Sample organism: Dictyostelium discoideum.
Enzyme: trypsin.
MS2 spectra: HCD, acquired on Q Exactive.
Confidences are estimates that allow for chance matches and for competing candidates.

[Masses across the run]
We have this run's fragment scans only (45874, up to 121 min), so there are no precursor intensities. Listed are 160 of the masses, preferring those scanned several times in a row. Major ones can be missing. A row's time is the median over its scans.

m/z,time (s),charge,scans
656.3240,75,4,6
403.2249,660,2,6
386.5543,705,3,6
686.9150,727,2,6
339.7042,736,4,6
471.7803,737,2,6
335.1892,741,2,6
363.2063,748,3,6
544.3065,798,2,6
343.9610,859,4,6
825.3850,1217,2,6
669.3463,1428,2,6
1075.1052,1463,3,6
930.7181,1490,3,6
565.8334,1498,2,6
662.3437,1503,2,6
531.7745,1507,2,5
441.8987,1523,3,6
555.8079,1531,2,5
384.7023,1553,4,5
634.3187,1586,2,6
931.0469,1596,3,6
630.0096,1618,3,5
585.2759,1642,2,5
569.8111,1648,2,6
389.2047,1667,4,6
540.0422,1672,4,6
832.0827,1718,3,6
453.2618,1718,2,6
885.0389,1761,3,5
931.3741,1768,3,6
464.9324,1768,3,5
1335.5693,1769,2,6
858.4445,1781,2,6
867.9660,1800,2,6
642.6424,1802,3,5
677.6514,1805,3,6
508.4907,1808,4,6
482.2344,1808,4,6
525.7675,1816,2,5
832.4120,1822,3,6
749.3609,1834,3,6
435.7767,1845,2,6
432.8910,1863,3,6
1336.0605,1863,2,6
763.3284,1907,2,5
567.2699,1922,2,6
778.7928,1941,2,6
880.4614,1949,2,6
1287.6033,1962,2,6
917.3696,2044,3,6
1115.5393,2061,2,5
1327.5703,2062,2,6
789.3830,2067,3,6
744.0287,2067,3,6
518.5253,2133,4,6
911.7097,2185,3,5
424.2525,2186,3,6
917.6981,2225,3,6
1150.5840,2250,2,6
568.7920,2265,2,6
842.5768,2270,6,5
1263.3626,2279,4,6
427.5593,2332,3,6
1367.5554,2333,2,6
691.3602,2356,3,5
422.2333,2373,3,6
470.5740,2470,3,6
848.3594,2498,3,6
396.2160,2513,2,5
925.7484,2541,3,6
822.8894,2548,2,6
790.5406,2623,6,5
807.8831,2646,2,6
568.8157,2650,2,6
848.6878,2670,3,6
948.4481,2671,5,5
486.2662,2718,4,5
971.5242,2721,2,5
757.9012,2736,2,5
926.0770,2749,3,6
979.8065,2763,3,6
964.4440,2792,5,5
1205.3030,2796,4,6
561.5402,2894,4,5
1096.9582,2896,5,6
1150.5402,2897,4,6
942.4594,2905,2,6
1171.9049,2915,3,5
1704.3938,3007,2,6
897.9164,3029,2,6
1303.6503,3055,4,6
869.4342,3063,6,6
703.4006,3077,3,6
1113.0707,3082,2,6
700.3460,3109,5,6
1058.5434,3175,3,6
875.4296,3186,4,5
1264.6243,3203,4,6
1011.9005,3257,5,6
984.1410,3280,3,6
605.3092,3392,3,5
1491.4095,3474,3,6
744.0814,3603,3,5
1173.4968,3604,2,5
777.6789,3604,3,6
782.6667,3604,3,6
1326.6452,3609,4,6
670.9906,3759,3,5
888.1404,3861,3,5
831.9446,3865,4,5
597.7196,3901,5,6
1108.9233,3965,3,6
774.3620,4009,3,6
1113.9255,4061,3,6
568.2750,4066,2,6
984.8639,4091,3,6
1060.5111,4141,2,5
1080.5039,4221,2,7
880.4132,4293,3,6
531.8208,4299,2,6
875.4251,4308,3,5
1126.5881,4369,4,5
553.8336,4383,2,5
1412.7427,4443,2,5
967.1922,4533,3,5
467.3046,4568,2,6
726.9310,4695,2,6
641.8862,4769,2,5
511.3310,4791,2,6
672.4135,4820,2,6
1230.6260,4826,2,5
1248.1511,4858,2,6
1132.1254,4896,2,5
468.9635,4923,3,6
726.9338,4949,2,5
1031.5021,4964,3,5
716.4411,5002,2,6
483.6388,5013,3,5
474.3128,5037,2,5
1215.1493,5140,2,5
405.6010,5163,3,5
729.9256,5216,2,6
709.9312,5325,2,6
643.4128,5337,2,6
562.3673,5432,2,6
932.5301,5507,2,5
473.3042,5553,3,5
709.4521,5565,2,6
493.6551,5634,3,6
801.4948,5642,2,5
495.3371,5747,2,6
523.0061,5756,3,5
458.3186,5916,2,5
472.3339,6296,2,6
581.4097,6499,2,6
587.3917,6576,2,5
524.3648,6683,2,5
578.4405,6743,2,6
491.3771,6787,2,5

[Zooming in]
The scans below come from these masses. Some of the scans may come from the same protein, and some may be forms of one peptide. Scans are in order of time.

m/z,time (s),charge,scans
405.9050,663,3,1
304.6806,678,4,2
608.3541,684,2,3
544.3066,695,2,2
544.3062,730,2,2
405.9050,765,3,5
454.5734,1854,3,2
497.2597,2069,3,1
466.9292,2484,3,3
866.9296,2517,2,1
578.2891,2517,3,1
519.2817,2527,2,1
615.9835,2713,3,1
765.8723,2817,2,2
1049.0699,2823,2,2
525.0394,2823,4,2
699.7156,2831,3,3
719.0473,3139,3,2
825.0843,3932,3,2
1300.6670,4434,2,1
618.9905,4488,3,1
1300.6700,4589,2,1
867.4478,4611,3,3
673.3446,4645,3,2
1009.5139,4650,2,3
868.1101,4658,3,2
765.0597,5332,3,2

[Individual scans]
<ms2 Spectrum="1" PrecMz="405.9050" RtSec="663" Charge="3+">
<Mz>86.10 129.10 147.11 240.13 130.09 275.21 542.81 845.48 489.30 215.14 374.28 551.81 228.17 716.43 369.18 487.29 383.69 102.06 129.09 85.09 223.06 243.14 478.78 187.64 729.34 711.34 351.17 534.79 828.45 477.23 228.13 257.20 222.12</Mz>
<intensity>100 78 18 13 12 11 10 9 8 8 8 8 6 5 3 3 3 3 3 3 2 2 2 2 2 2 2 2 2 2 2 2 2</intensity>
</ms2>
Best candidate: IEKENLDVKK
Estimated probability: 0.99
From: PH domain-containing protein DDB_G0275795 (DDB_G0275795, Q1ZXL0)
Annotation:
m/z 86.10: imm. L/I
m/z 129.10: y1-H2O
m/z 147.11: y1
m/z 130.09: y1-NH3
m/z 275.21: y2
m/z 542.81: y9-H2O(2+)
m/z 845.48: y7
m/z 489.30: y4
m/z 215.14: a2
m/z 374.28: y3
m/z 551.81: y9(2+)
m/z 228.17: int. VK
m/z 716.43: y6
m/z 487.29: y8(2+)
m/z 102.06: imm. E
m/z 243.14: b2
m/z 478.78: y8-NH3(2+)
m/z 187.64: y3(2+)
m/z 828.45: y7-NH3
m/z 228.13: int. NL
m/z 257.20: y2-H2O

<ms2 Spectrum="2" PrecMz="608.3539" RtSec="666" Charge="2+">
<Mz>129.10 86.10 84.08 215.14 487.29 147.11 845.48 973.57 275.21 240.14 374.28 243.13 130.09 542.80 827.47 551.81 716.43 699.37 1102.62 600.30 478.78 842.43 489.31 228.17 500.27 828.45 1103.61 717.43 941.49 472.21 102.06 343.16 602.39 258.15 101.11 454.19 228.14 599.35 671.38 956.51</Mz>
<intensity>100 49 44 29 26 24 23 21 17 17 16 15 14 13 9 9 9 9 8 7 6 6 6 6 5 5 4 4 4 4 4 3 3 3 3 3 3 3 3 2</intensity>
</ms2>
The same neutral mass as scan 1, in a different charge state and at about the same time. The peaks in common include that scan's y1, y2, y3, y4, y6, y7, y8(2+) and y9(2+).
Best candidate: IEKENLDVKK
Estimated probability: 0.99
From: PH domain-containing protein DDB_G0275795 (DDB_G0275795, Q1ZXL0)
Annotation:
m/z 129.10: y1-H2O
m/z 86.10: imm. L/I
m/z 84.08: imm. K-NH3
m/z 215.14: a2
m/z 487.29: y8(2+)
m/z 147.11: y1
m/z 845.48: y7
m/z 973.57: y8
m/z 275.21: y2
m/z 240.14: int. EK-H2O
m/z 374.28: y3
m/z 243.13: b2
m/z 130.09: y1-NH3
m/z 542.80: y9-H2O(2+)
m/z 827.47: y7-H2O
m/z 551.81: y9(2+)
m/z 716.43: y6
m/z 1102.62: y9
m/z 478.78: y8-NH3(2+)
m/z 842.43: b7
m/z 489.31: y4
m/z 228.17: int. VK
m/z 500.27: b4
m/z 828.45: y7-NH3
m/z 941.49: b8
m/z 472.21: int. ENLD
m/z 102.06: imm. E
m/z 343.16: int. NLD
m/z 602.39: y5
m/z 258.15: int. EK
m/z 101.11: imm. K
m/z 228.14: int. NL
m/z 599.35: precursor-H2O(2+)

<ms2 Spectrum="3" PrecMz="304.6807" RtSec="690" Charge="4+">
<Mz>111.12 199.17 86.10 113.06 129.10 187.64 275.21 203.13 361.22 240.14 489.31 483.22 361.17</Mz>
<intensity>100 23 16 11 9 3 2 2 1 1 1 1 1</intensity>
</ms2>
Same neutral mass as scan 1, in a different charge state and at about the same time. Shared peaks include that scan's y2, y3(2+) and y4.
Best candidate: IEKENLDVKK
Estimated probability: 0.90
From: PH domain-containing protein DDB_G0275795 (DDB_G0275795, Q1ZXL0)
Annotation:
m/z 86.10: imm. L/I
m/z 129.10: y1-H2O
m/z 187.64: y3(2+)
m/z 275.21: y2
m/z 489.31: y4

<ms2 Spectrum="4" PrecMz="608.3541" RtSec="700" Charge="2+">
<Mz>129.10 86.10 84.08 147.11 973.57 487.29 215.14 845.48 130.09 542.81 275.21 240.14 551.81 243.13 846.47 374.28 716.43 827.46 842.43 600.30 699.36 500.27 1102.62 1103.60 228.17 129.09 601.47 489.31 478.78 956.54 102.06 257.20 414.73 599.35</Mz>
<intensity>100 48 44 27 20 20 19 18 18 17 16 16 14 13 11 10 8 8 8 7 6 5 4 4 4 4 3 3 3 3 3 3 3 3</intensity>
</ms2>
Same precursor as scan 2. The peaks in common include scan 2's y3, y4, y6, y7, y8, y8(2+), y9 and y9(2+).
Best candidate: IEKENLDVKK
Estimated probability: 0.99
From: PH domain-containing protein DDB_G0275795 (DDB_G0275795, Q1ZXL0)
Annotation:
m/z 129.10: y1-H2O
m/z 86.10: imm. L/I
m/z 84.08: imm. K-NH3
m/z 147.11: y1
m/z 973.57: y8
m/z 487.29: y8(2+)
m/z 215.14: a2
m/z 845.48: y7
m/z 130.09: y1-NH3
m/z 542.81: y9-H2O(2+)
m/z 275.21: y2
m/z 551.81: y9(2+)
m/z 243.13: b2
m/z 374.28: y3
m/z 716.43: y6
m/z 827.46: y7-H2O
m/z 842.43: b7
m/z 500.27: b4
m/z 1102.62: y9
m/z 228.17: int. VK
m/z 489.31: y4
m/z 478.78: y8-NH3(2+)
m/z 956.54: y8-NH3
m/z 102.06: imm. E
m/z 257.20: y2-H2O
m/z 414.73: y7-NH3(2+)
m/z 599.35: precursor-H2O(2+)

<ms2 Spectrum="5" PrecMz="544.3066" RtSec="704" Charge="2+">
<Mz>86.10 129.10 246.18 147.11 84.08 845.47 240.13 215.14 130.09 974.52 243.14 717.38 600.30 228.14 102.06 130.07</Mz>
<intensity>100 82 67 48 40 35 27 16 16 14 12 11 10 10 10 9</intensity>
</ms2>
Compared with scan 1, this peptide measures about 128.09 Da lighter. Recurring here: scan 1's b2 and y1. Moved by the same mass: that scan's y3 to 246.18 (y2 here), y7 to 717.38 (y6 here).
Best candidate: IEKENLDVK
Estimated probability: 0.99
From: PH domain-containing protein DDB_G0275795 (DDB_G0275795, Q1ZXL0)
Annotation:
m/z 86.10: imm. L/I
m/z 129.10: y1-H2O
m/z 246.18: y2
m/z 147.11: y1
m/z 84.08: imm. K-NH3
m/z 845.47: y7
m/z 215.14: a2
m/z 130.09: y1-NH3
m/z 974.52: y8
m/z 243.14: b2
m/z 717.38: y6
m/z 228.14: int. NL
m/z 102.06: imm. E

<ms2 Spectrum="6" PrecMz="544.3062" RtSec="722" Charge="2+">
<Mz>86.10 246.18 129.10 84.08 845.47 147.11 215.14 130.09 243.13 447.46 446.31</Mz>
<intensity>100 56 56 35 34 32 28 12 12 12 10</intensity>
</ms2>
The same precursor as scan 5 and at about the same time. The peaks in common include that scan's b2, y1, y2 and y7.
Best candidate: IEKENLDVK
Estimated probability: 0.90
From: PH domain-containing protein DDB_G0275795 (DDB_G0275795, Q1ZXL0)
Annotation:
m/z 86.10: imm. L/I
m/z 246.18: y2
m/z 129.10: y1-H2O
m/z 84.08: imm. K-NH3
m/z 845.47: y7
m/z 147.11: y1
m/z 215.14: a2
m/z 130.09: y1-NH3
m/z 243.13: b2

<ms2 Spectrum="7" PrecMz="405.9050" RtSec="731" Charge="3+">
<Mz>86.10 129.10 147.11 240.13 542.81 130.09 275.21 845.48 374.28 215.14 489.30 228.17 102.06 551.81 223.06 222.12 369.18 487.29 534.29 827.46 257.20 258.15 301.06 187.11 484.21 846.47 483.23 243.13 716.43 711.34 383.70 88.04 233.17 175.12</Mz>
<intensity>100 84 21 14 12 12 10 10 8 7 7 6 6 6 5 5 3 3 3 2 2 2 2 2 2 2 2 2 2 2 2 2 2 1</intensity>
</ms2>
The same precursor as scan 1. Recurring here: scan 1's y1, y2, y3, y4, y6, y7, y8(2+) and y9(2+).
Best candidate: IEKENLDVKK
Estimated probability: 0.99
From: PH domain-containing protein DDB_G0275795 (DDB_G0275795, Q1ZXL0)
Annotation:
m/z 86.10: imm. L/I
m/z 129.10: y1-H2O
m/z 147.11: y1
m/z 240.13: int. EK-H2O
m/z 542.81: y9-H2O(2+)
m/z 130.09: y1-NH3
m/z 275.21: y2
m/z 845.48: y7
m/z 374.28: y3
m/z 215.14: a2
m/z 489.30: y4
m/z 228.17: int. VK
m/z 102.06: imm. E
m/z 551.81: y9(2+)
m/z 487.29: y8(2+)
m/z 827.46: y7-H2O
m/z 257.20: y2-H2O
m/z 258.15: int. EK
m/z 243.13: b2
m/z 716.43: y6
m/z 88.04: imm. D

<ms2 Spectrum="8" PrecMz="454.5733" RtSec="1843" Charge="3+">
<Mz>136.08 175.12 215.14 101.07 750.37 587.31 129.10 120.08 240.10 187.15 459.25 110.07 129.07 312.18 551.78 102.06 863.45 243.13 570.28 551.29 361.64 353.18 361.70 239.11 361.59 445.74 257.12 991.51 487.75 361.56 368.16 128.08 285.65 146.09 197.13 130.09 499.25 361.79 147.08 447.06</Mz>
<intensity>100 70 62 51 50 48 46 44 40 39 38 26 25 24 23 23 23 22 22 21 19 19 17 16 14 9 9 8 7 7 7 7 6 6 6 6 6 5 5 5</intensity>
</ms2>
Best candidate: LEQQLYQFHR
Estimated probability: 0.99
From: PH domain-containing protein DDB_G0275795 (DDB_G0275795, Q1ZXL0)
Annotation:
m/z 136.08: imm. Y
m/z 175.12: y1
m/z 215.14: a2
m/z 101.07: imm. Q
m/z 750.37: y5
m/z 587.31: y4
m/z 120.08: imm. F
m/z 459.25: y3
m/z 110.07: imm. H
m/z 312.18: y2
m/z 551.78: y8-NH3(2+)
m/z 102.06: imm. E
m/z 863.45: y6
m/z 243.13: b2
m/z 570.28: y4-NH3
m/z 353.18: b3-H2O
m/z 257.12: int. QQ
m/z 991.51: y7
m/z 487.75: y7-NH3(2+)
m/z 285.65: y4-NH3(2+)
m/z 499.25: b4

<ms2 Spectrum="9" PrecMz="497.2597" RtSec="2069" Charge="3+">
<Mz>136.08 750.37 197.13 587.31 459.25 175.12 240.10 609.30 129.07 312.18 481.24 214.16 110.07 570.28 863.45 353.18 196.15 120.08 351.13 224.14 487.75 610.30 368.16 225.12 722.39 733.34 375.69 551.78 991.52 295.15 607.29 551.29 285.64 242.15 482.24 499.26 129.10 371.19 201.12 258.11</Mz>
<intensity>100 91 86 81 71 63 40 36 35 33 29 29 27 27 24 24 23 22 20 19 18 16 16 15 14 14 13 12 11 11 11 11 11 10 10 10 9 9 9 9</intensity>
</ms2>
Against scan 8, this peptide measures about 128.06 Da heavier. The peaks in common include scan 8's y1, y2, y3, y4, y5, y6 and y7. Shifted by that mass: that scan's b2 to 371.19 (b3 here).
Best candidate: QLEQQLYQFHR
Estimated probability: 0.99
From: PH domain-containing protein DDB_G0275795 (DDB_G0275795, Q1ZXL0)
Annotation:
m/z 136.08: imm. Y
m/z 750.37: y5
m/z 587.31: y4
m/z 459.25: y3
m/z 175.12: y1
m/z 609.30: b5-H2O
m/z 312.18: y2
m/z 481.24: b4-H2O
m/z 214.16: a2
m/z 110.07: imm. H
m/z 570.28: y4-NH3
m/z 863.45: y6
m/z 353.18: b3-H2O
m/z 120.08: imm. F
m/z 224.14: b2-H2O
m/z 487.75: y7-NH3(2+)
m/z 225.12: b2-NH3
m/z 722.39: b6-H2O
m/z 733.34: y5-NH3
m/z 375.69: y5(2+)
m/z 551.78: y8-NH3(2+)
m/z 991.52: y7
m/z 295.15: y2-NH3
m/z 285.64: y4-NH3(2+)
m/z 242.15: b2
m/z 499.26: b4
m/z 371.19: b3

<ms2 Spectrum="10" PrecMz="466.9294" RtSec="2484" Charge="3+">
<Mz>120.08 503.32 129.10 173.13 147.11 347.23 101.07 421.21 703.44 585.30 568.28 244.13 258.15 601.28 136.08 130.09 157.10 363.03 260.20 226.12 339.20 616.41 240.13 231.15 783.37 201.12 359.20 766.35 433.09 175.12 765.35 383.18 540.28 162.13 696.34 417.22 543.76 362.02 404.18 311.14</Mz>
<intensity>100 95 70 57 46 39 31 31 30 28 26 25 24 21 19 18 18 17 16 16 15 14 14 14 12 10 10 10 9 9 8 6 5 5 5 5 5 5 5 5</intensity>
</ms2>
Best candidate: KEYFQSLGVSIK
Estimated probability: 0.99
From: PH domain-containing protein DDB_G0275795 (DDB_G0275795, Q1ZXL0)
Annotation:
m/z 120.08: imm. F
m/z 503.32: y5
m/z 129.10: y1-H2O
m/z 173.13: int. SL-CO
m/z 147.11: y1
m/z 347.23: y3
m/z 101.07: imm. Q
m/z 421.21: b3
m/z 703.44: y7
m/z 568.28: b4
m/z 244.13: int. GVS
m/z 258.15: b2
m/z 136.08: imm. Y
m/z 130.09: y1-NH3
m/z 157.10: int. GV
m/z 260.20: y2
m/z 226.12: int. GVS-H2O
m/z 616.41: y6
m/z 240.13: b2-H2O
m/z 783.37: b6
m/z 201.12: int. SL
m/z 766.35: b6-NH3
m/z 765.35: b6-H2O
m/z 383.18: b6-H2O(2+)
m/z 540.28: a4
m/z 696.34: b5
m/z 404.18: b3-NH3
m/z 311.14: int. YF

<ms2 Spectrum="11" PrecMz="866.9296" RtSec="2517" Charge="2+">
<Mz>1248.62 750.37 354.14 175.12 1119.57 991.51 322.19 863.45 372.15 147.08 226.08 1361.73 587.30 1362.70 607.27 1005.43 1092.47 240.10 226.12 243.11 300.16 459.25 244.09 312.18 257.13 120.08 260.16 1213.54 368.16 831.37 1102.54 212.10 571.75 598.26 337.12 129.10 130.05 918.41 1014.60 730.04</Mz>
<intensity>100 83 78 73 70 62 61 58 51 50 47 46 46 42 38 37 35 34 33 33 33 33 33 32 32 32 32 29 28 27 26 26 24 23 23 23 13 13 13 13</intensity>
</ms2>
Relative to scan 9, this peptide measures about 243.09 Da heavier. Recurring here: that scan's y1, y2, y3, y5, y6 and y7.
Best candidate: ENQLEQQLYQFHR
Estimated probability: 0.99
From: PH domain-containing protein DDB_G0275795 (DDB_G0275795, Q1ZXL0)
Annotation:
m/z 1248.62: y9
m/z 750.37: y5
m/z 354.14: b3-H2O
m/z 175.12: y1
m/z 1119.57: y8
m/z 991.51: y7
m/z 863.45: y6
m/z 372.15: b3
m/z 226.08: b2-H2O
m/z 243.11: int. NQ
m/z 459.25: y3
m/z 244.09: b2
m/z 312.18: y2
m/z 257.13: int. QQ
m/z 120.08: imm. F
m/z 1102.54: y8-NH3

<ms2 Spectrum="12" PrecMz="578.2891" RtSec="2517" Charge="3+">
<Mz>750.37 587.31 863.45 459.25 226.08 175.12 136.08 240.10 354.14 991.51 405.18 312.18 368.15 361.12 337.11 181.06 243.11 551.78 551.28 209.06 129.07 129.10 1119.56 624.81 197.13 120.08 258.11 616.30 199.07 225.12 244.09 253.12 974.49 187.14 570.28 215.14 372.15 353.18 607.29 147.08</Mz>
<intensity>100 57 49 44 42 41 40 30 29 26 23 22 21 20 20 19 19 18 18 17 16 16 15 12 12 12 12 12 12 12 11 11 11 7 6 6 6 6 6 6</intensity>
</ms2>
The same neutral mass as scan 11, in a different charge state and at about the same time. The peaks in common include scan 11's b3, y1, y2, y3, y5, y6, y7 and y8.
Best candidate: ENQLEQQLYQFHR
Estimated probability: 0.99
From: PH domain-containing protein DDB_G0275795 (DDB_G0275795, Q1ZXL0)
Annotation:
m/z 750.37: y5
m/z 587.31: y4
m/z 863.45: y6
m/z 459.25: y3
m/z 226.08: b2-H2O
m/z 175.12: y1
m/z 136.08: imm. Y
m/z 240.10: int. EQ-H2O
m/z 354.14: b3-H2O
m/z 991.51: y7
m/z 312.18: y2
m/z 243.11: int. NQ
m/z 551.78: y8-NH3(2+)
m/z 1119.56: y8
m/z 624.81: y9(2+)
m/z 120.08: imm. F
m/z 258.11: int. EQ
m/z 616.30: y9-NH3(2+)
m/z 244.09: b2
m/z 974.49: y7-NH3
m/z 570.28: y4-NH3
m/z 372.15: b3

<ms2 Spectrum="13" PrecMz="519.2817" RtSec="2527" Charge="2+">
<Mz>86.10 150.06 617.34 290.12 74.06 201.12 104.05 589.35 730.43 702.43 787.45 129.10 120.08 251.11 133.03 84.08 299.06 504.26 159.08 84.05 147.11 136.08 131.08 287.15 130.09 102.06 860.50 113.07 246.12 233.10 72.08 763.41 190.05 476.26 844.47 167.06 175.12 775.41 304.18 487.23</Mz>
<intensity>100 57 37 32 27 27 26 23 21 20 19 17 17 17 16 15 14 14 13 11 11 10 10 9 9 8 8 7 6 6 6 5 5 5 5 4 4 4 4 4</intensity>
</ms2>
Best candidate: FREAIIGTM
Estimated probability: 0.99
From: PH domain-containing protein DDB_G0275795 (DDB_G0275795, Q1ZXL0)
Annotation:
m/z 86.10: imm. L/I
m/z 150.06: y1
m/z 617.34: b5
m/z 290.12: y3-H2O
m/z 74.06: imm. T
m/z 104.05: imm. M
m/z 589.35: a5
m/z 730.43: b6
m/z 702.43: a6
m/z 787.45: b7
m/z 120.08: imm. F
m/z 251.11: y2
m/z 504.26: b4
m/z 159.08: int. GT
m/z 84.05: imm. E-H2O
m/z 131.08: int. GT-CO
m/z 287.15: b2-NH3
m/z 102.06: imm. E
m/z 233.10: y2-H2O
m/z 476.26: a4
m/z 304.18: b2
m/z 487.23: b4-NH3

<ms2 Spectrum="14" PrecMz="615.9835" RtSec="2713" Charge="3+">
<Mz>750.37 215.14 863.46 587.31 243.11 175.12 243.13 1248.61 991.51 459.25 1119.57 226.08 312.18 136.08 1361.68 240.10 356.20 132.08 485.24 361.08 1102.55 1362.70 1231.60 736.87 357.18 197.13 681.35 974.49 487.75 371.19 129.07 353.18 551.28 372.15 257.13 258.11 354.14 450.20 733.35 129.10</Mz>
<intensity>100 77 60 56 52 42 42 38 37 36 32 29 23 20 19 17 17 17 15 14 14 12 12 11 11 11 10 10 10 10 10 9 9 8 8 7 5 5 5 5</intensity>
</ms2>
Against scan 12, the neutral mass is about 113.08 Da heavier. Shared peaks include scan 12's y1, y2, y3, y4, y5, y6, y7 and y8. Shifted by that mass, divided by the ion's charge: that scan's b2 to 357.18 (b3 here), b3 to 485.24 (b4 here), y9(2+) to 681.35 (y10(2+) here).
Best candidate: LENQLEQQLYQFHR
Estimated probability: 0.99
From: PH domain-containing protein DDB_G0275795 (DDB_G0275795, Q1ZXL0)
Annotation:
m/z 750.37: y5
m/z 215.14: a2
m/z 863.46: y6
m/z 587.31: y4
m/z 243.11: int. NQ
m/z 175.12: y1
m/z 243.13: b2
m/z 1248.61: y9
m/z 991.51: y7
m/z 459.25: y3
m/z 1119.57: y8
m/z 312.18: y2
m/z 136.08: imm. Y
m/z 240.10: int. EQ-H2O
m/z 356.20: int. NQL
m/z 485.24: b4
m/z 1102.55: y8-NH3
m/z 736.87: y11-NH3(2+)
m/z 357.18: b3
m/z 681.35: y10(2+)
m/z 974.49: y7-NH3
m/z 487.75: y7-NH3(2+)
m/z 371.19: int. QLE
m/z 353.18: int. QLE-H2O
m/z 372.15: int. ENQ
m/z 257.13: int. QQ
m/z 258.11: int. EQ
m/z 354.14: int. ENQ-H2O
m/z 733.35: y5-NH3

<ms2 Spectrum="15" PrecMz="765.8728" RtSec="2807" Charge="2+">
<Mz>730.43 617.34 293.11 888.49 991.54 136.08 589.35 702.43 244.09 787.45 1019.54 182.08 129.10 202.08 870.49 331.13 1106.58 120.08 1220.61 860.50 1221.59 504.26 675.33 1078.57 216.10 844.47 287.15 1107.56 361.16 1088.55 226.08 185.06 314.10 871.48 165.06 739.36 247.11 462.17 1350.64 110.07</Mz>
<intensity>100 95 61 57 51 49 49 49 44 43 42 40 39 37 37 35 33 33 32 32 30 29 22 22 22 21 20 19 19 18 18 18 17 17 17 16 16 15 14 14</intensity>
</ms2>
Compared with scan 13, the neutral mass is about 493.18 Da heavier. Recurring here: that scan's b4, b5, b6 and b7.
Best candidate: FREAIIGTMSNEY
Estimated probability: 0.99
From: PH domain-containing protein DDB_G0275795 (DDB_G0275795, Q1ZXL0)
Annotation:
m/z 730.43: b6
m/z 617.34: b5
m/z 293.11: y2-H2O
m/z 888.49: b8
m/z 991.54: a9
m/z 136.08: imm. Y
m/z 589.35: a5
m/z 702.43: a6
m/z 244.09: int. NE
m/z 787.45: b7
m/z 1019.54: b9
m/z 182.08: y1
m/z 202.08: int. SN
m/z 870.49: b8-H2O
m/z 331.13: int. SNE
m/z 1106.58: b10
m/z 120.08: imm. F
m/z 1220.61: b11
m/z 860.50: a8
m/z 504.26: b4
m/z 675.33: b12(2+)
m/z 216.10: int. NE-CO
m/z 287.15: b2-NH3
m/z 1088.55: b10-H2O
m/z 226.08: int. NE-H2O
m/z 871.48: b8-NH3
m/z 462.17: int. MSNE

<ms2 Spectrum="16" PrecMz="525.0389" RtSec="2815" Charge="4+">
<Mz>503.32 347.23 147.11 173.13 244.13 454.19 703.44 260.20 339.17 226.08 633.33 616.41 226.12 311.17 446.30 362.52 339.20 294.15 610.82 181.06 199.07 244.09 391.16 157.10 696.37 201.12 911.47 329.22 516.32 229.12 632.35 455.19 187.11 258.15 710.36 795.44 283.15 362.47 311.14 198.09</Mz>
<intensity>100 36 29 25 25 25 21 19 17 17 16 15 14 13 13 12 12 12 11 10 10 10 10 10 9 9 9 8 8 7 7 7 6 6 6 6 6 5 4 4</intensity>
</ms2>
Relative to scan 10, this peptide measures about 698.36 Da heavier. Recurring here: that scan's y1, y2, y3, y5, y6 and y7.
Best candidate: ENLDVKKEYFQSLGVSIK
Estimated probability: 0.90
From: PH domain-containing protein DDB_G0275795 (DDB_G0275795, Q1ZXL0)
Annotation:
m/z 503.32: y5
m/z 347.23: y3
m/z 147.11: y1
m/z 173.13: int. SL-CO
m/z 244.13: int. GVS
m/z 454.19: b4-H2O
m/z 703.44: y7
m/z 260.20: y2
m/z 339.17: b3-H2O
m/z 226.08: b2-H2O
m/z 616.41: y6
m/z 226.12: int. GVS-H2O
m/z 446.30: y4
m/z 244.09: b2
m/z 157.10: int. GV
m/z 201.12: int. SL
m/z 329.22: y3-H2O
m/z 229.12: int. LD
m/z 187.11: int. VS
m/z 258.15: int. KE
m/z 283.15: int. YF-CO
m/z 311.14: int. YF

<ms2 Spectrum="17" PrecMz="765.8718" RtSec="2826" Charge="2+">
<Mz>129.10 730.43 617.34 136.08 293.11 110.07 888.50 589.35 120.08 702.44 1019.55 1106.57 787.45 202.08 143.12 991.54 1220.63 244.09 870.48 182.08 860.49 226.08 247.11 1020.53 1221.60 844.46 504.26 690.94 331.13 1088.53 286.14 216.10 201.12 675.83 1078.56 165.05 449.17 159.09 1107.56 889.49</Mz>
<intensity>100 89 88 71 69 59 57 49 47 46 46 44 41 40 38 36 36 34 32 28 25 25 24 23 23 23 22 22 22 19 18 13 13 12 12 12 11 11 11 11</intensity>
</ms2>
The same precursor as scan 15 and at about the same time. Recurring here: that scan's b4, b5, b6, b7, b8, b9, b10 and y1.
Best candidate: FREAIIGTMSNEY
Estimated probability: 0.99
From: PH domain-containing protein DDB_G0275795 (DDB_G0275795, Q1ZXL0)
Annotation:
m/z 730.43: b6
m/z 617.34: b5
m/z 136.08: imm. Y
m/z 293.11: y2-H2O
m/z 888.50: b8
m/z 589.35: a5
m/z 120.08: imm. F
m/z 702.44: a6
m/z 1019.55: b9
m/z 1106.57: b10
m/z 787.45: b7
m/z 202.08: int. SN
m/z 991.54: a9
m/z 244.09: int. NE
m/z 870.48: b8-H2O
m/z 182.08: y1
m/z 226.08: int. NE-H2O
m/z 504.26: b4
m/z 331.13: int. SNE
m/z 216.10: int. NE-CO

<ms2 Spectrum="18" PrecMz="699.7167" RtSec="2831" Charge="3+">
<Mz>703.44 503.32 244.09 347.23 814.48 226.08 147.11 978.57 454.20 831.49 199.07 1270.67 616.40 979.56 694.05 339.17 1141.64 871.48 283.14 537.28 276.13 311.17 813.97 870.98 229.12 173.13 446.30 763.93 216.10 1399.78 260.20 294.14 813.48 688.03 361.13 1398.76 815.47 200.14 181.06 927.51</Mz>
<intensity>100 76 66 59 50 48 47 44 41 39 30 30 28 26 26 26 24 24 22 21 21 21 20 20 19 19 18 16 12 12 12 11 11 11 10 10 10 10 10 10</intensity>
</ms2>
Same neutral mass as scan 16, in a different charge state and at about the same time. Shared peaks include that scan's b2, y1, y2, y3, y4, y5, y6 and y7.
Best candidate: ENLDVKKEYFQSLGVSIK
Estimated probability: 0.99
From: PH domain-containing protein DDB_G0275795 (DDB_G0275795, Q1ZXL0)
Annotation:
m/z 703.44: y7
m/z 503.32: y5
m/z 244.09: b2
m/z 347.23: y3
m/z 814.48: y8-NH3
m/z 226.08: b2-H2O
m/z 147.11: y1
m/z 978.57: y9
m/z 454.20: b4-H2O
m/z 831.49: y8
m/z 1270.67: y11
m/z 616.40: y6
m/z 694.05: precursor-NH3(3+)
m/z 339.17: b3-H2O
m/z 1141.64: y10
m/z 871.48: y15(2+) iso1
m/z 276.13: int. FQ
m/z 870.98: y15(2+)
m/z 229.12: int. LD
m/z 446.30: y4
m/z 763.93: y13(2+)
m/z 216.10: a2
m/z 260.20: y2
m/z 813.48: y14(2+)
m/z 1398.76: y12
m/z 927.51: y16(2+)

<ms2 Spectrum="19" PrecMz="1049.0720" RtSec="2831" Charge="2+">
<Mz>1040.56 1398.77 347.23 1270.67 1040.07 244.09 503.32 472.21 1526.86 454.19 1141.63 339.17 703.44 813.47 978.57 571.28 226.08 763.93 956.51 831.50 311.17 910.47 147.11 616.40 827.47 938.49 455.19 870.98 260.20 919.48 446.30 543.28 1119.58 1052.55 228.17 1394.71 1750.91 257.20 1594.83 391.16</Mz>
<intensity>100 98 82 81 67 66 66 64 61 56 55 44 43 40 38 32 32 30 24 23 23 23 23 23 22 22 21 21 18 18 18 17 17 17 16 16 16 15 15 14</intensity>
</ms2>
The same neutral mass as scan 18, in a different charge state and at about the same time. The peaks in common include that scan's y8, y9, y10, y11, y12, y13(2+), y14(2+) and y15(2+).
Best candidate: ENLDVKKEYFQSLGVSIK
Estimated probability: 0.99
From: PH domain-containing protein DDB_G0275795 (DDB_G0275795, Q1ZXL0)
Annotation:
m/z 1040.56: precursor-NH3(2+)
m/z 1398.77: y12
m/z 347.23: y3
m/z 1270.67: y11
m/z 1040.07: precursor-H2O(2+)
m/z 244.09: b2
m/z 503.32: y5
m/z 472.21: b4
m/z 1526.86: y13
m/z 454.19: b4-H2O
m/z 1141.63: y10
m/z 339.17: b3-H2O
m/z 703.44: y7
m/z 813.47: y14(2+)
m/z 978.57: y9
m/z 571.28: b5
m/z 226.08: b2-H2O
m/z 763.93: y13(2+)
m/z 956.51: b8
m/z 831.50: y8
m/z 910.47: b16-H2O(2+)
m/z 147.11: y1
m/z 616.40: y6
m/z 827.47: b7
m/z 938.49: b8-H2O
m/z 455.19: b4-NH3
m/z 870.98: y15(2+)
m/z 260.20: y2
m/z 919.48: b16(2+)
m/z 446.30: y4
m/z 543.28: a5
m/z 1119.58: b9
m/z 228.17: int. VK
m/z 1394.71: b11
m/z 1750.91: b15
m/z 257.20: int. KK
m/z 1594.83: b13

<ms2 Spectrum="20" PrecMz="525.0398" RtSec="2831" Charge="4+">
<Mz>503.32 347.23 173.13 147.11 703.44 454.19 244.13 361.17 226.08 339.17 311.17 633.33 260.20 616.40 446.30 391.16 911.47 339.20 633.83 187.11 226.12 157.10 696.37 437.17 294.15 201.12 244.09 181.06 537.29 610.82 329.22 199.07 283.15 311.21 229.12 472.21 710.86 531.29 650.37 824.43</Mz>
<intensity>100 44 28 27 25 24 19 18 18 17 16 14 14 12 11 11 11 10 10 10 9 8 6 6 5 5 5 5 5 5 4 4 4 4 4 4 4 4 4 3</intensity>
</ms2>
Same neutral mass as scan 19, at another charge and at about the same time. Shared peaks include scan 19's b4, y1, y2, y3, y4, y5, y6 and y7.
Best candidate: ENLDVKKEYFQSLGVSIK
Estimated probability: 0.99
From: PH domain-containing protein DDB_G0275795 (DDB_G0275795, Q1ZXL0)
Annotation:
m/z 503.32: y5
m/z 347.23: y3
m/z 173.13: int. SL-CO
m/z 147.11: y1
m/z 703.44: y7
m/z 454.19: b4-H2O
m/z 244.13: int. GVS
m/z 226.08: b2-H2O
m/z 339.17: b3-H2O
m/z 260.20: y2
m/z 616.40: y6
m/z 446.30: y4
m/z 633.83: b10(2+)
m/z 187.11: int. VS
m/z 226.12: int. GVS-H2O
m/z 157.10: int. GV
m/z 201.12: int. SL
m/z 244.09: b2
m/z 329.22: y3-H2O
m/z 229.12: int. LD
m/z 472.21: b4

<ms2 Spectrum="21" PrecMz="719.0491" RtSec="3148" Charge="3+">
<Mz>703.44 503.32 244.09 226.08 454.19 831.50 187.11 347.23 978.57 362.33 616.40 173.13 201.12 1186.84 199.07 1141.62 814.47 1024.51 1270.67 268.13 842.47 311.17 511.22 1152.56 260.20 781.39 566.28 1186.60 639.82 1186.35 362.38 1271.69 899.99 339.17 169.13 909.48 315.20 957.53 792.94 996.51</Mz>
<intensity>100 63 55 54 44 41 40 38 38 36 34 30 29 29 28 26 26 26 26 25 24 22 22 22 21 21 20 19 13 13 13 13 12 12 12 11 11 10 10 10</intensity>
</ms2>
Best candidate: ENLDVKK(cm)EYFQSLGVSIK
Estimated probability: 0.35
Other possibilities: ENLDVK(cm)KEYFQSLGVSIK - 0.35
From: PH domain-containing protein DDB_G0275795 (DDB_G0275795, Q1ZXL0), if the peptide is right
Annotation for the leading candidate:
m/z 703.44: y7
m/z 503.32: y5
m/z 244.09: b2
m/z 226.08: b2-H2O
m/z 454.19: b4-H2O
m/z 831.50: y8
m/z 187.11: int. VS
m/z 347.23: y3
m/z 978.57: y9
m/z 616.40: y6
m/z 173.13: int. SL-CO
m/z 201.12: int. SL
m/z 1141.62: y10
m/z 814.47: y8-NH3
m/z 1270.67: y11
m/z 842.47: y14(2+)
m/z 260.20: y2
m/z 899.99: y15(2+)
m/z 339.17: b3-H2O
m/z 315.20: int. KK(cm)
m/z 792.94: y13(2+)
m/z 996.51: b8-H2O

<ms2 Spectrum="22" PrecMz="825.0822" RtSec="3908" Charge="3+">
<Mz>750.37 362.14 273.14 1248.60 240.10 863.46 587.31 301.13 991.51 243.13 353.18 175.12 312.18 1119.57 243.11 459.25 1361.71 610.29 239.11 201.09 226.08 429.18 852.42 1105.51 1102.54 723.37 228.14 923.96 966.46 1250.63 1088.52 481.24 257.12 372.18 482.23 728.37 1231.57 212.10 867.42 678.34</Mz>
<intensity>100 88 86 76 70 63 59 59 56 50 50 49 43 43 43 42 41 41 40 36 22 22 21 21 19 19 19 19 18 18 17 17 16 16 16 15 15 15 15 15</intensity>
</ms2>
Relative to scan 14, the neutral mass is about 627.30 Da heavier. Recurring here: that scan's y2, y3, y4, y5, y6, y7, y8 and y9.
Best candidate: QQIEELENQLEQQLYQFHR
Estimated probability: 0.99
From: PH domain-containing protein DDB_G0275795 (DDB_G0275795, Q1ZXL0)
Annotation:
m/z 750.37: y5
m/z 1248.60: y9
m/z 240.10: b2-NH3
m/z 863.46: y6
m/z 587.31: y4
m/z 991.51: y7
m/z 243.13: int. IE
m/z 353.18: b3-NH3
m/z 175.12: y1
m/z 312.18: y2
m/z 1119.57: y8
m/z 243.11: int. NQ
m/z 459.25: y3
m/z 1361.71: y10
m/z 610.29: b5-H2O
m/z 239.11: b2-H2O
m/z 852.42: b7-H2O
m/z 1102.54: y8-NH3
m/z 723.37: b6-H2O
m/z 966.46: b8-H2O
m/z 481.24: b4-H2O
m/z 257.12: b2
m/z 372.18: int. IEE
m/z 482.23: b4-NH3

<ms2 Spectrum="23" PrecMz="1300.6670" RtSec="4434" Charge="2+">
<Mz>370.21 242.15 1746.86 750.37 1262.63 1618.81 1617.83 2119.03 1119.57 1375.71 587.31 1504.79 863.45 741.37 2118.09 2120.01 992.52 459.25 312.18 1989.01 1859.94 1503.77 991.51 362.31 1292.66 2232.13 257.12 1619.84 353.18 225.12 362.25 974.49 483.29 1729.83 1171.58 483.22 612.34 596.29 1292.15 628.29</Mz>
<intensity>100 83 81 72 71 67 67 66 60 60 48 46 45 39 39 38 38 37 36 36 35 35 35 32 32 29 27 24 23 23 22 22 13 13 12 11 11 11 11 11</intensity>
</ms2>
Relative to scan 22, this peptide measures about 127.09 Da heavier. Shared peaks include scan 22's y2, y3, y4, y5, y6, y7 and y8. Shifted by that mass: scan 22's y9 to 1375.71 (y10 here).
Best candidate: IQQIEELENQLE(me)QQLYQFHR
Estimated probability: 0.90
From: PH domain-containing protein DDB_G0275795 (DDB_G0275795, Q1ZXL0)
Annotation:
m/z 370.21: b3
m/z 242.15: b2
m/z 1746.86: y13
m/z 750.37: y5
m/z 1262.63: y9
m/z 1617.83: y12
m/z 1119.57: y8
m/z 1375.71: y10
m/z 587.31: y4
m/z 863.45: y6
m/z 741.37: b6
m/z 992.52: y7 iso1
m/z 459.25: y3
m/z 312.18: y2
m/z 1989.01: y15
m/z 1859.94: y14
m/z 1503.77: y11
m/z 991.51: y7
m/z 1292.66: precursor-NH3(2+) iso1
m/z 257.12: int. QQ
m/z 353.18: b3-NH3
m/z 225.12: b2-NH3
m/z 974.49: y7-NH3
m/z 483.29: b4
m/z 1729.83: y13-NH3
m/z 1171.58: y18-NH3(2+)
m/z 612.34: b5
m/z 1292.15: precursor-NH3(2+)

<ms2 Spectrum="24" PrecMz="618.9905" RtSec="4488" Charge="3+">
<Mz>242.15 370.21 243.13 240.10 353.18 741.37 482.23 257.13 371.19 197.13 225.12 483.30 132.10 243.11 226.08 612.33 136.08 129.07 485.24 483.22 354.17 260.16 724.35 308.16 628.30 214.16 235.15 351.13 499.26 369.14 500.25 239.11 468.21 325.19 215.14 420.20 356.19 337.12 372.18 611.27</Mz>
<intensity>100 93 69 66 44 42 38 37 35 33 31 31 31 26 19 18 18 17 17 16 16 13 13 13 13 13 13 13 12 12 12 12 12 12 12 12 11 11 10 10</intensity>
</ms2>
Against scan 23, the neutral mass is about 745.37 Da lighter. Shared peaks include that scan's b2, b3, b4, b5 and b6.
Best candidate: IQQIEELENQLEQQL
Estimated probability: 0.99
From: PH domain-containing protein DDB_G0275795 (DDB_G0275795, Q1ZXL0)
Annotation:
m/z 242.15: b2
m/z 370.21: b3
m/z 243.13: y2-NH3
m/z 353.18: b3-NH3
m/z 741.37: b6
m/z 257.13: int. QQ
m/z 371.19: y3-NH3
m/z 225.12: b2-NH3
m/z 483.30: b4
m/z 132.10: y1
m/z 243.11: int. NQ
m/z 612.33: b5
m/z 485.24: int. LENQ
m/z 260.16: y2
m/z 724.35: b6-NH3
m/z 214.16: a2
m/z 499.26: y4-H2O
m/z 356.19: int. NQL

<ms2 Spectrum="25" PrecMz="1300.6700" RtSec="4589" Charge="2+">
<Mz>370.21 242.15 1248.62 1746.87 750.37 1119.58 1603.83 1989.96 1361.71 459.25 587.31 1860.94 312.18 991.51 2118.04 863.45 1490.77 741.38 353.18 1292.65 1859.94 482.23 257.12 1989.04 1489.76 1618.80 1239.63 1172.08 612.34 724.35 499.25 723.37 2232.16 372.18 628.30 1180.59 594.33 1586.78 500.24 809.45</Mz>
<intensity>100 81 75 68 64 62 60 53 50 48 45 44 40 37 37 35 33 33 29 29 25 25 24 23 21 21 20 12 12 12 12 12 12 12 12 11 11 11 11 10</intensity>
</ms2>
Same precursor as scan 23, but 3 min later. A modification may sit on another residue here, which would move the fragments between the two sites. Shared peaks include that scan's y3, y4, y5, y6, y7, y8, y13 and y14.
Best candidate: IQQIEELE(me)NQLEQQLYQFHR
Estimated probability: 0.90
From: PH domain-containing protein DDB_G0275795 (DDB_G0275795, Q1ZXL0)
Annotation:
m/z 370.21: b3
m/z 242.15: b2
m/z 1248.62: y9
m/z 1746.87: y13
m/z 750.37: y5
m/z 1119.58: y8
m/z 1603.83: y12
m/z 1361.71: y10
m/z 459.25: y3
m/z 587.31: y4
m/z 1860.94: y14 iso1
m/z 312.18: y2
m/z 991.51: y7
m/z 2118.04: y16
m/z 863.45: y6
m/z 1490.77: y11 iso1
m/z 741.38: b6
m/z 353.18: b3-NH3
m/z 1859.94: y14
m/z 257.12: int. QQ
m/z 1489.76: y11
m/z 1239.63: b10
m/z 612.34: b5
m/z 724.35: b6-NH3
m/z 499.25: int. QQIE
m/z 723.37: b6-H2O
m/z 372.18: int. IEE
m/z 594.33: b5-H2O
m/z 1586.78: y12-NH3
m/z 500.24: int. QIEE

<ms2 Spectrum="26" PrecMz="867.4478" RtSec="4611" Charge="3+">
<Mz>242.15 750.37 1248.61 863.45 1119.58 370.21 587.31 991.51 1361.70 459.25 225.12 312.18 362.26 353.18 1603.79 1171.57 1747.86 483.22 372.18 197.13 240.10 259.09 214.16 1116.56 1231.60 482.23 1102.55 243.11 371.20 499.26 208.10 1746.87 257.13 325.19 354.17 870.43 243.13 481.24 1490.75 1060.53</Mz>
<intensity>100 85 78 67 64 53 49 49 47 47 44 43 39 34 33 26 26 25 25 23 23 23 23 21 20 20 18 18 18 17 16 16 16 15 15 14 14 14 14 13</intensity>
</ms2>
Same neutral mass as scan 23, in a different charge state, but 3 min later. A modification may sit on another residue here, which would move the fragments between the two sites. The peaks in common include that scan's y2, y3, y4, y5, y6, y7, y8 and y13.
Best candidate: IQQIEELE(me)NQLEQQLYQFHR
Estimated probability: 0.55
Other possibilities: IQQIE(me)ELENQLEQQLYQFHR - 0.15; IQQIEE(me)LENQLEQQLYQFHR - 0.15
From: PH domain-containing protein DDB_G0275795 (DDB_G0275795, Q1ZXL0)
Annotation for the leading candidate:
m/z 242.15: b2
m/z 750.37: y5
m/z 1248.61: y9
m/z 863.45: y6
m/z 1119.58: y8
m/z 370.21: b3
m/z 587.31: y4
m/z 991.51: y7
m/z 1361.70: y10
m/z 459.25: y3
m/z 225.12: b2-NH3
m/z 312.18: y2
m/z 353.18: b3-NH3
m/z 1603.79: y12
m/z 1171.57: y18-NH3(2+)
m/z 372.18: int. IEE
m/z 259.09: int. EE
m/z 214.16: a2
m/z 1102.55: y8-NH3
m/z 243.11: int. NQ
m/z 371.20: int. QIE
m/z 499.26: int. QQIE
m/z 1746.87: y13
m/z 257.13: int. QQ
m/z 354.17: int. IEE-H2O
m/z 243.13: int. IE

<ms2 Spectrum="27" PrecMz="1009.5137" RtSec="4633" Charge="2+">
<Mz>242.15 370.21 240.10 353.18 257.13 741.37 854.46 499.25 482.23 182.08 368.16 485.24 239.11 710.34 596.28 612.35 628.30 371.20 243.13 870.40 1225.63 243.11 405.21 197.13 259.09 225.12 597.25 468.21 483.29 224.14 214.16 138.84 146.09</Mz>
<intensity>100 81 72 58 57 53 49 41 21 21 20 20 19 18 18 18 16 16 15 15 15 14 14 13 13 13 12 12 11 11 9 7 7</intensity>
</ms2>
Compared with scan 24, this peptide measures about 163.06 Da heavier. Recurring here: scan 24's b2, b3, b4, b5 and b6.
Best candidate: IQQIEELENQLEQQLY
Estimated probability: 0.99
From: PH domain-containing protein DDB_G0275795 (DDB_G0275795, Q1ZXL0)
Annotation:
m/z 242.15: b2
m/z 370.21: b3
m/z 353.18: b3-NH3
m/z 257.13: int. QQ
m/z 741.37: b6
m/z 854.46: b7
m/z 499.25: int. QQIE
m/z 182.08: y1
m/z 485.24: int. LENQ
m/z 612.35: b5
m/z 371.20: int. QIE
m/z 243.13: int. IE
m/z 1225.63: b10
m/z 243.11: int. NQ
m/z 405.21: y3-H2O
m/z 259.09: int. EE
m/z 225.12: b2-NH3
m/z 483.29: b4
m/z 224.14: b2-H2O
m/z 214.16: a2

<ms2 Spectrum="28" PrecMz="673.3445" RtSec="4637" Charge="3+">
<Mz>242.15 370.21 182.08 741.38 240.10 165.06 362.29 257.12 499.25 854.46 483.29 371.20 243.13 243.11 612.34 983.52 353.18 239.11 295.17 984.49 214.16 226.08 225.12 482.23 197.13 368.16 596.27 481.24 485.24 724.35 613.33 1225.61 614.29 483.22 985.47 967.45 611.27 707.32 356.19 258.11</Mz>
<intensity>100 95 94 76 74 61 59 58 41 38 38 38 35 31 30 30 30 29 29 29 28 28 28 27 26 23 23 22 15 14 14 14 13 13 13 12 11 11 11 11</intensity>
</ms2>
Same neutral mass as scan 27, at another charge and at about the same time. Recurring here: scan 27's b2, b3, b4, b5, b6, b7, b10 and y1.
Best candidate: IQQIEELENQLEQQLY
Estimated probability: 0.99
From: PH domain-containing protein DDB_G0275795 (DDB_G0275795, Q1ZXL0)
Annotation:
m/z 242.15: b2
m/z 370.21: b3
m/z 182.08: y1
m/z 741.38: b6
m/z 240.10: int. EQ-H2O
m/z 257.12: int. QQ
m/z 499.25: int. QQIE
m/z 854.46: b7
m/z 483.29: b4
m/z 243.13: int. IE
m/z 243.11: int. NQ
m/z 612.34: b5
m/z 983.52: b8
m/z 353.18: b3-NH3
m/z 295.17: y2
m/z 214.16: a2
m/z 225.12: b2-NH3
m/z 724.35: b6-NH3
m/z 1225.61: b10
m/z 356.19: int. NQL
m/z 258.11: int. EQ

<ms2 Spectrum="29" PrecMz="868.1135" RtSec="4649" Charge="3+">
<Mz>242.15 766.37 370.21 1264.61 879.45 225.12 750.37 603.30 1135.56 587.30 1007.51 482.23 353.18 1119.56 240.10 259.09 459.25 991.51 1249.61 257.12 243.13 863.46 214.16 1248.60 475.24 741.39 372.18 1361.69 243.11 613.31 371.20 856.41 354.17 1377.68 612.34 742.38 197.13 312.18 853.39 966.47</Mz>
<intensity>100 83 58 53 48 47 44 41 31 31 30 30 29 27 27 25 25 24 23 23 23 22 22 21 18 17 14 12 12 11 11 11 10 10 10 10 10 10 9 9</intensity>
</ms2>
Best candidate: not identified

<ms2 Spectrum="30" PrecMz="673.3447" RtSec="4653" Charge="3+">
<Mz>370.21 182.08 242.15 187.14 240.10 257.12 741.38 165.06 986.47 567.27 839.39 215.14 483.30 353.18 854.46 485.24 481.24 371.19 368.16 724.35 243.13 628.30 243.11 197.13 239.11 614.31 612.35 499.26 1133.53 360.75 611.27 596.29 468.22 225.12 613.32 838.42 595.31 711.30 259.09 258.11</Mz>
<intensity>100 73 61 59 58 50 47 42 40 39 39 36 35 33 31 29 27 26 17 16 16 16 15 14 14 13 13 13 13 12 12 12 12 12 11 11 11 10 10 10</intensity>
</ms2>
The same neutral mass as scan 27, in a different charge state and at about the same time. Recurring here: scan 27's b2, b3, b4, b5, b6, b7 and y1.
Best candidate: IQQIEELENQLEQQLY
Estimated probability: 0.90
From: PH domain-containing protein DDB_G0275795 (DDB_G0275795, Q1ZXL0)
Annotation:
m/z 370.21: b3
m/z 182.08: y1
m/z 242.15: b2
m/z 741.38: b6
m/z 483.30: b4
m/z 353.18: b3-NH3
m/z 854.46: b7
m/z 485.24: int. LENQ
m/z 724.35: b6-NH3
m/z 612.35: b5
m/z 499.26: int. QQIE
m/z 225.12: b2-NH3
m/z 595.31: b5-NH3

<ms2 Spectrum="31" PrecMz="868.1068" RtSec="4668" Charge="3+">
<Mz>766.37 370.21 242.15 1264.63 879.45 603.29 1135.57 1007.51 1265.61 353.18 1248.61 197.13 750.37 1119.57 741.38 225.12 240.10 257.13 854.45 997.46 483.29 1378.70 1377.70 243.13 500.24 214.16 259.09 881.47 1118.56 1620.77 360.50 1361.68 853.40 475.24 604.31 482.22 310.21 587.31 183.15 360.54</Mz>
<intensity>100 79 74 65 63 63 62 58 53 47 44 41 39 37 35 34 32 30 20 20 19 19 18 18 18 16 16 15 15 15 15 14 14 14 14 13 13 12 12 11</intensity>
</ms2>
Against scan 25, the neutral mass is about 1.97 Da heavier. Recurring here: that scan's b2, b3 and b6.
Best candidate: IQQIEELENQLEQQLYQFH(ox)R
Estimated probability: 0.70
From: PH domain-containing protein DDB_G0275795 (DDB_G0275795, Q1ZXL0), if the peptide is right
Annotation:
m/z 766.37: y5
m/z 370.21: b3
m/z 242.15: b2
m/z 1264.63: y9
m/z 879.45: y6
m/z 603.29: y4
m/z 1135.57: y8
m/z 1007.51: y7
m/z 353.18: b3-NH3
m/z 741.38: b6
m/z 225.12: b2-NH3
m/z 257.13: int. QQ
m/z 854.45: b7
m/z 483.29: b4
m/z 1378.70: y10 iso1
m/z 1377.70: y10
m/z 243.13: int. IE
m/z 500.24: int. QIEE
m/z 214.16: a2
m/z 259.09: int. EE
m/z 1118.56: y8-NH3
m/z 475.24: y3

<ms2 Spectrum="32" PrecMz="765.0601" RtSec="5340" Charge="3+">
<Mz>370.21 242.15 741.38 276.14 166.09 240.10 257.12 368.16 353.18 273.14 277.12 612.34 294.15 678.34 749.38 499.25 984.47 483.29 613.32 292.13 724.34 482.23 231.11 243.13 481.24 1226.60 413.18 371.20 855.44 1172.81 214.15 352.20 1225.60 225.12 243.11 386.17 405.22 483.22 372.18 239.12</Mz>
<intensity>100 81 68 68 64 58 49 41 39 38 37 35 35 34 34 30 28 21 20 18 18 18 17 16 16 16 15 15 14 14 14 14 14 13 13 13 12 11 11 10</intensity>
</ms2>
Compared with scan 27, this peptide measures about 275.15 Da heavier. Shared peaks include that scan's b2, b3, b4, b5, b6 and b10.
Best candidate: IQQIEELENQLEQQLYQF
Estimated probability: 0.90
From: PH domain-containing protein DDB_G0275795 (DDB_G0275795, Q1ZXL0)
Annotation:
m/z 370.21: b3
m/z 242.15: b2
m/z 741.38: b6
m/z 276.14: y2-H2O
m/z 166.09: y1
m/z 257.12: int. QQ
m/z 368.16: int. EQQ-H2O
m/z 353.18: b3-NH3
m/z 277.12: y2-NH3
m/z 612.34: b5
m/z 294.15: y2
m/z 499.25: int. QQIE
m/z 483.29: b4
m/z 292.13: int. YQ
m/z 243.13: int. IE
m/z 1226.60: b10 iso1
m/z 214.15: a2
m/z 352.20: b3-H2O
m/z 1225.60: b10
m/z 225.12: b2-NH3
m/z 243.11: int. NQ
m/z 386.17: int. EQQ
m/z 405.22: int. QLY

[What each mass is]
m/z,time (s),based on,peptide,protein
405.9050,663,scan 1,IEKENLDVKK,DDB_G0275795
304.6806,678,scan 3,IEKENLDVKK,DDB_G0275795
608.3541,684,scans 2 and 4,IEKENLDVKK,DDB_G0275795
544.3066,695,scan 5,IEKENLDVK,DDB_G0275795
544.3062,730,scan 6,IEKENLDVK,DDB_G0275795
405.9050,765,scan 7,IEKENLDVKK,DDB_G0275795
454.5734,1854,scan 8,LEQQLYQFHR,DDB_G0275795
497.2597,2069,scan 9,QLEQQLYQFHR,DDB_G0275795
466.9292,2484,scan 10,KEYFQSLGVSIK,DDB_G0275795
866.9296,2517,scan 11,ENQLEQQLYQFHR,DDB_G0275795
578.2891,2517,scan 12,ENQLEQQLYQFHR,DDB_G0275795
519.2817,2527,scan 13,FREAIIGTM,DDB_G0275795
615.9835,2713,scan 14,LENQLEQQLYQFHR,DDB_G0275795
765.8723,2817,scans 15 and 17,FREAIIGTMSNEY,DDB_G0275795
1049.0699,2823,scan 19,ENLDVKKEYFQSLGVSIK,DDB_G0275795
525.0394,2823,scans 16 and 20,ENLDVKKEYFQSLGVSIK,DDB_G0275795
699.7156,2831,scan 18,ENLDVKKEYFQSLGVSIK,DDB_G0275795
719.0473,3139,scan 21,ENLDVKK(cm)EYFQSLGVSIK (only a guess),"DDB_G0275795, if the peptide is right"
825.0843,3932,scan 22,QQIEELENQLEQQLYQFHR,DDB_G0275795
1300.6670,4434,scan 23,IQQIEELENQLE(me)QQLYQFHR,DDB_G0275795
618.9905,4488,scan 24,IQQIEELENQLEQQL,DDB_G0275795
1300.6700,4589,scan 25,IQQIEELE(me)NQLEQQLYQFHR,DDB_G0275795
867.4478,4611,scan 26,IQQIEELE(me)NQLEQQLYQFHR (site uncertain),DDB_G0275795
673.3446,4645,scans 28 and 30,IQQIEELENQLEQQLY,DDB_G0275795
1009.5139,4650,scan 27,IQQIEELENQLEQQLY,DDB_G0275795
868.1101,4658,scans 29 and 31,IQQIEELENQLEQQLYQFH(ox)R (uncertain),"DDB_G0275795, if the peptide is right"
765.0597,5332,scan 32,IQQIEELENQLEQQLYQF,DDB_G0275795

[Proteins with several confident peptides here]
- Scans 1, 2, 3, 4, 5, 6, 7, 8, 9, 10, 11, 12, 13, 14, 15, 16, 17, 18, 19, 20, 22, 23, 24, 25, 26, 27, 28, 30 and 32: 15 peptides of PH domain-containing protein DDB_G0275795 (DDB_G0275795, Q1ZXL0). These scans cover residues 710-742 and 746-766 of its 808 residues. Scans 21 and 31 may belong here too.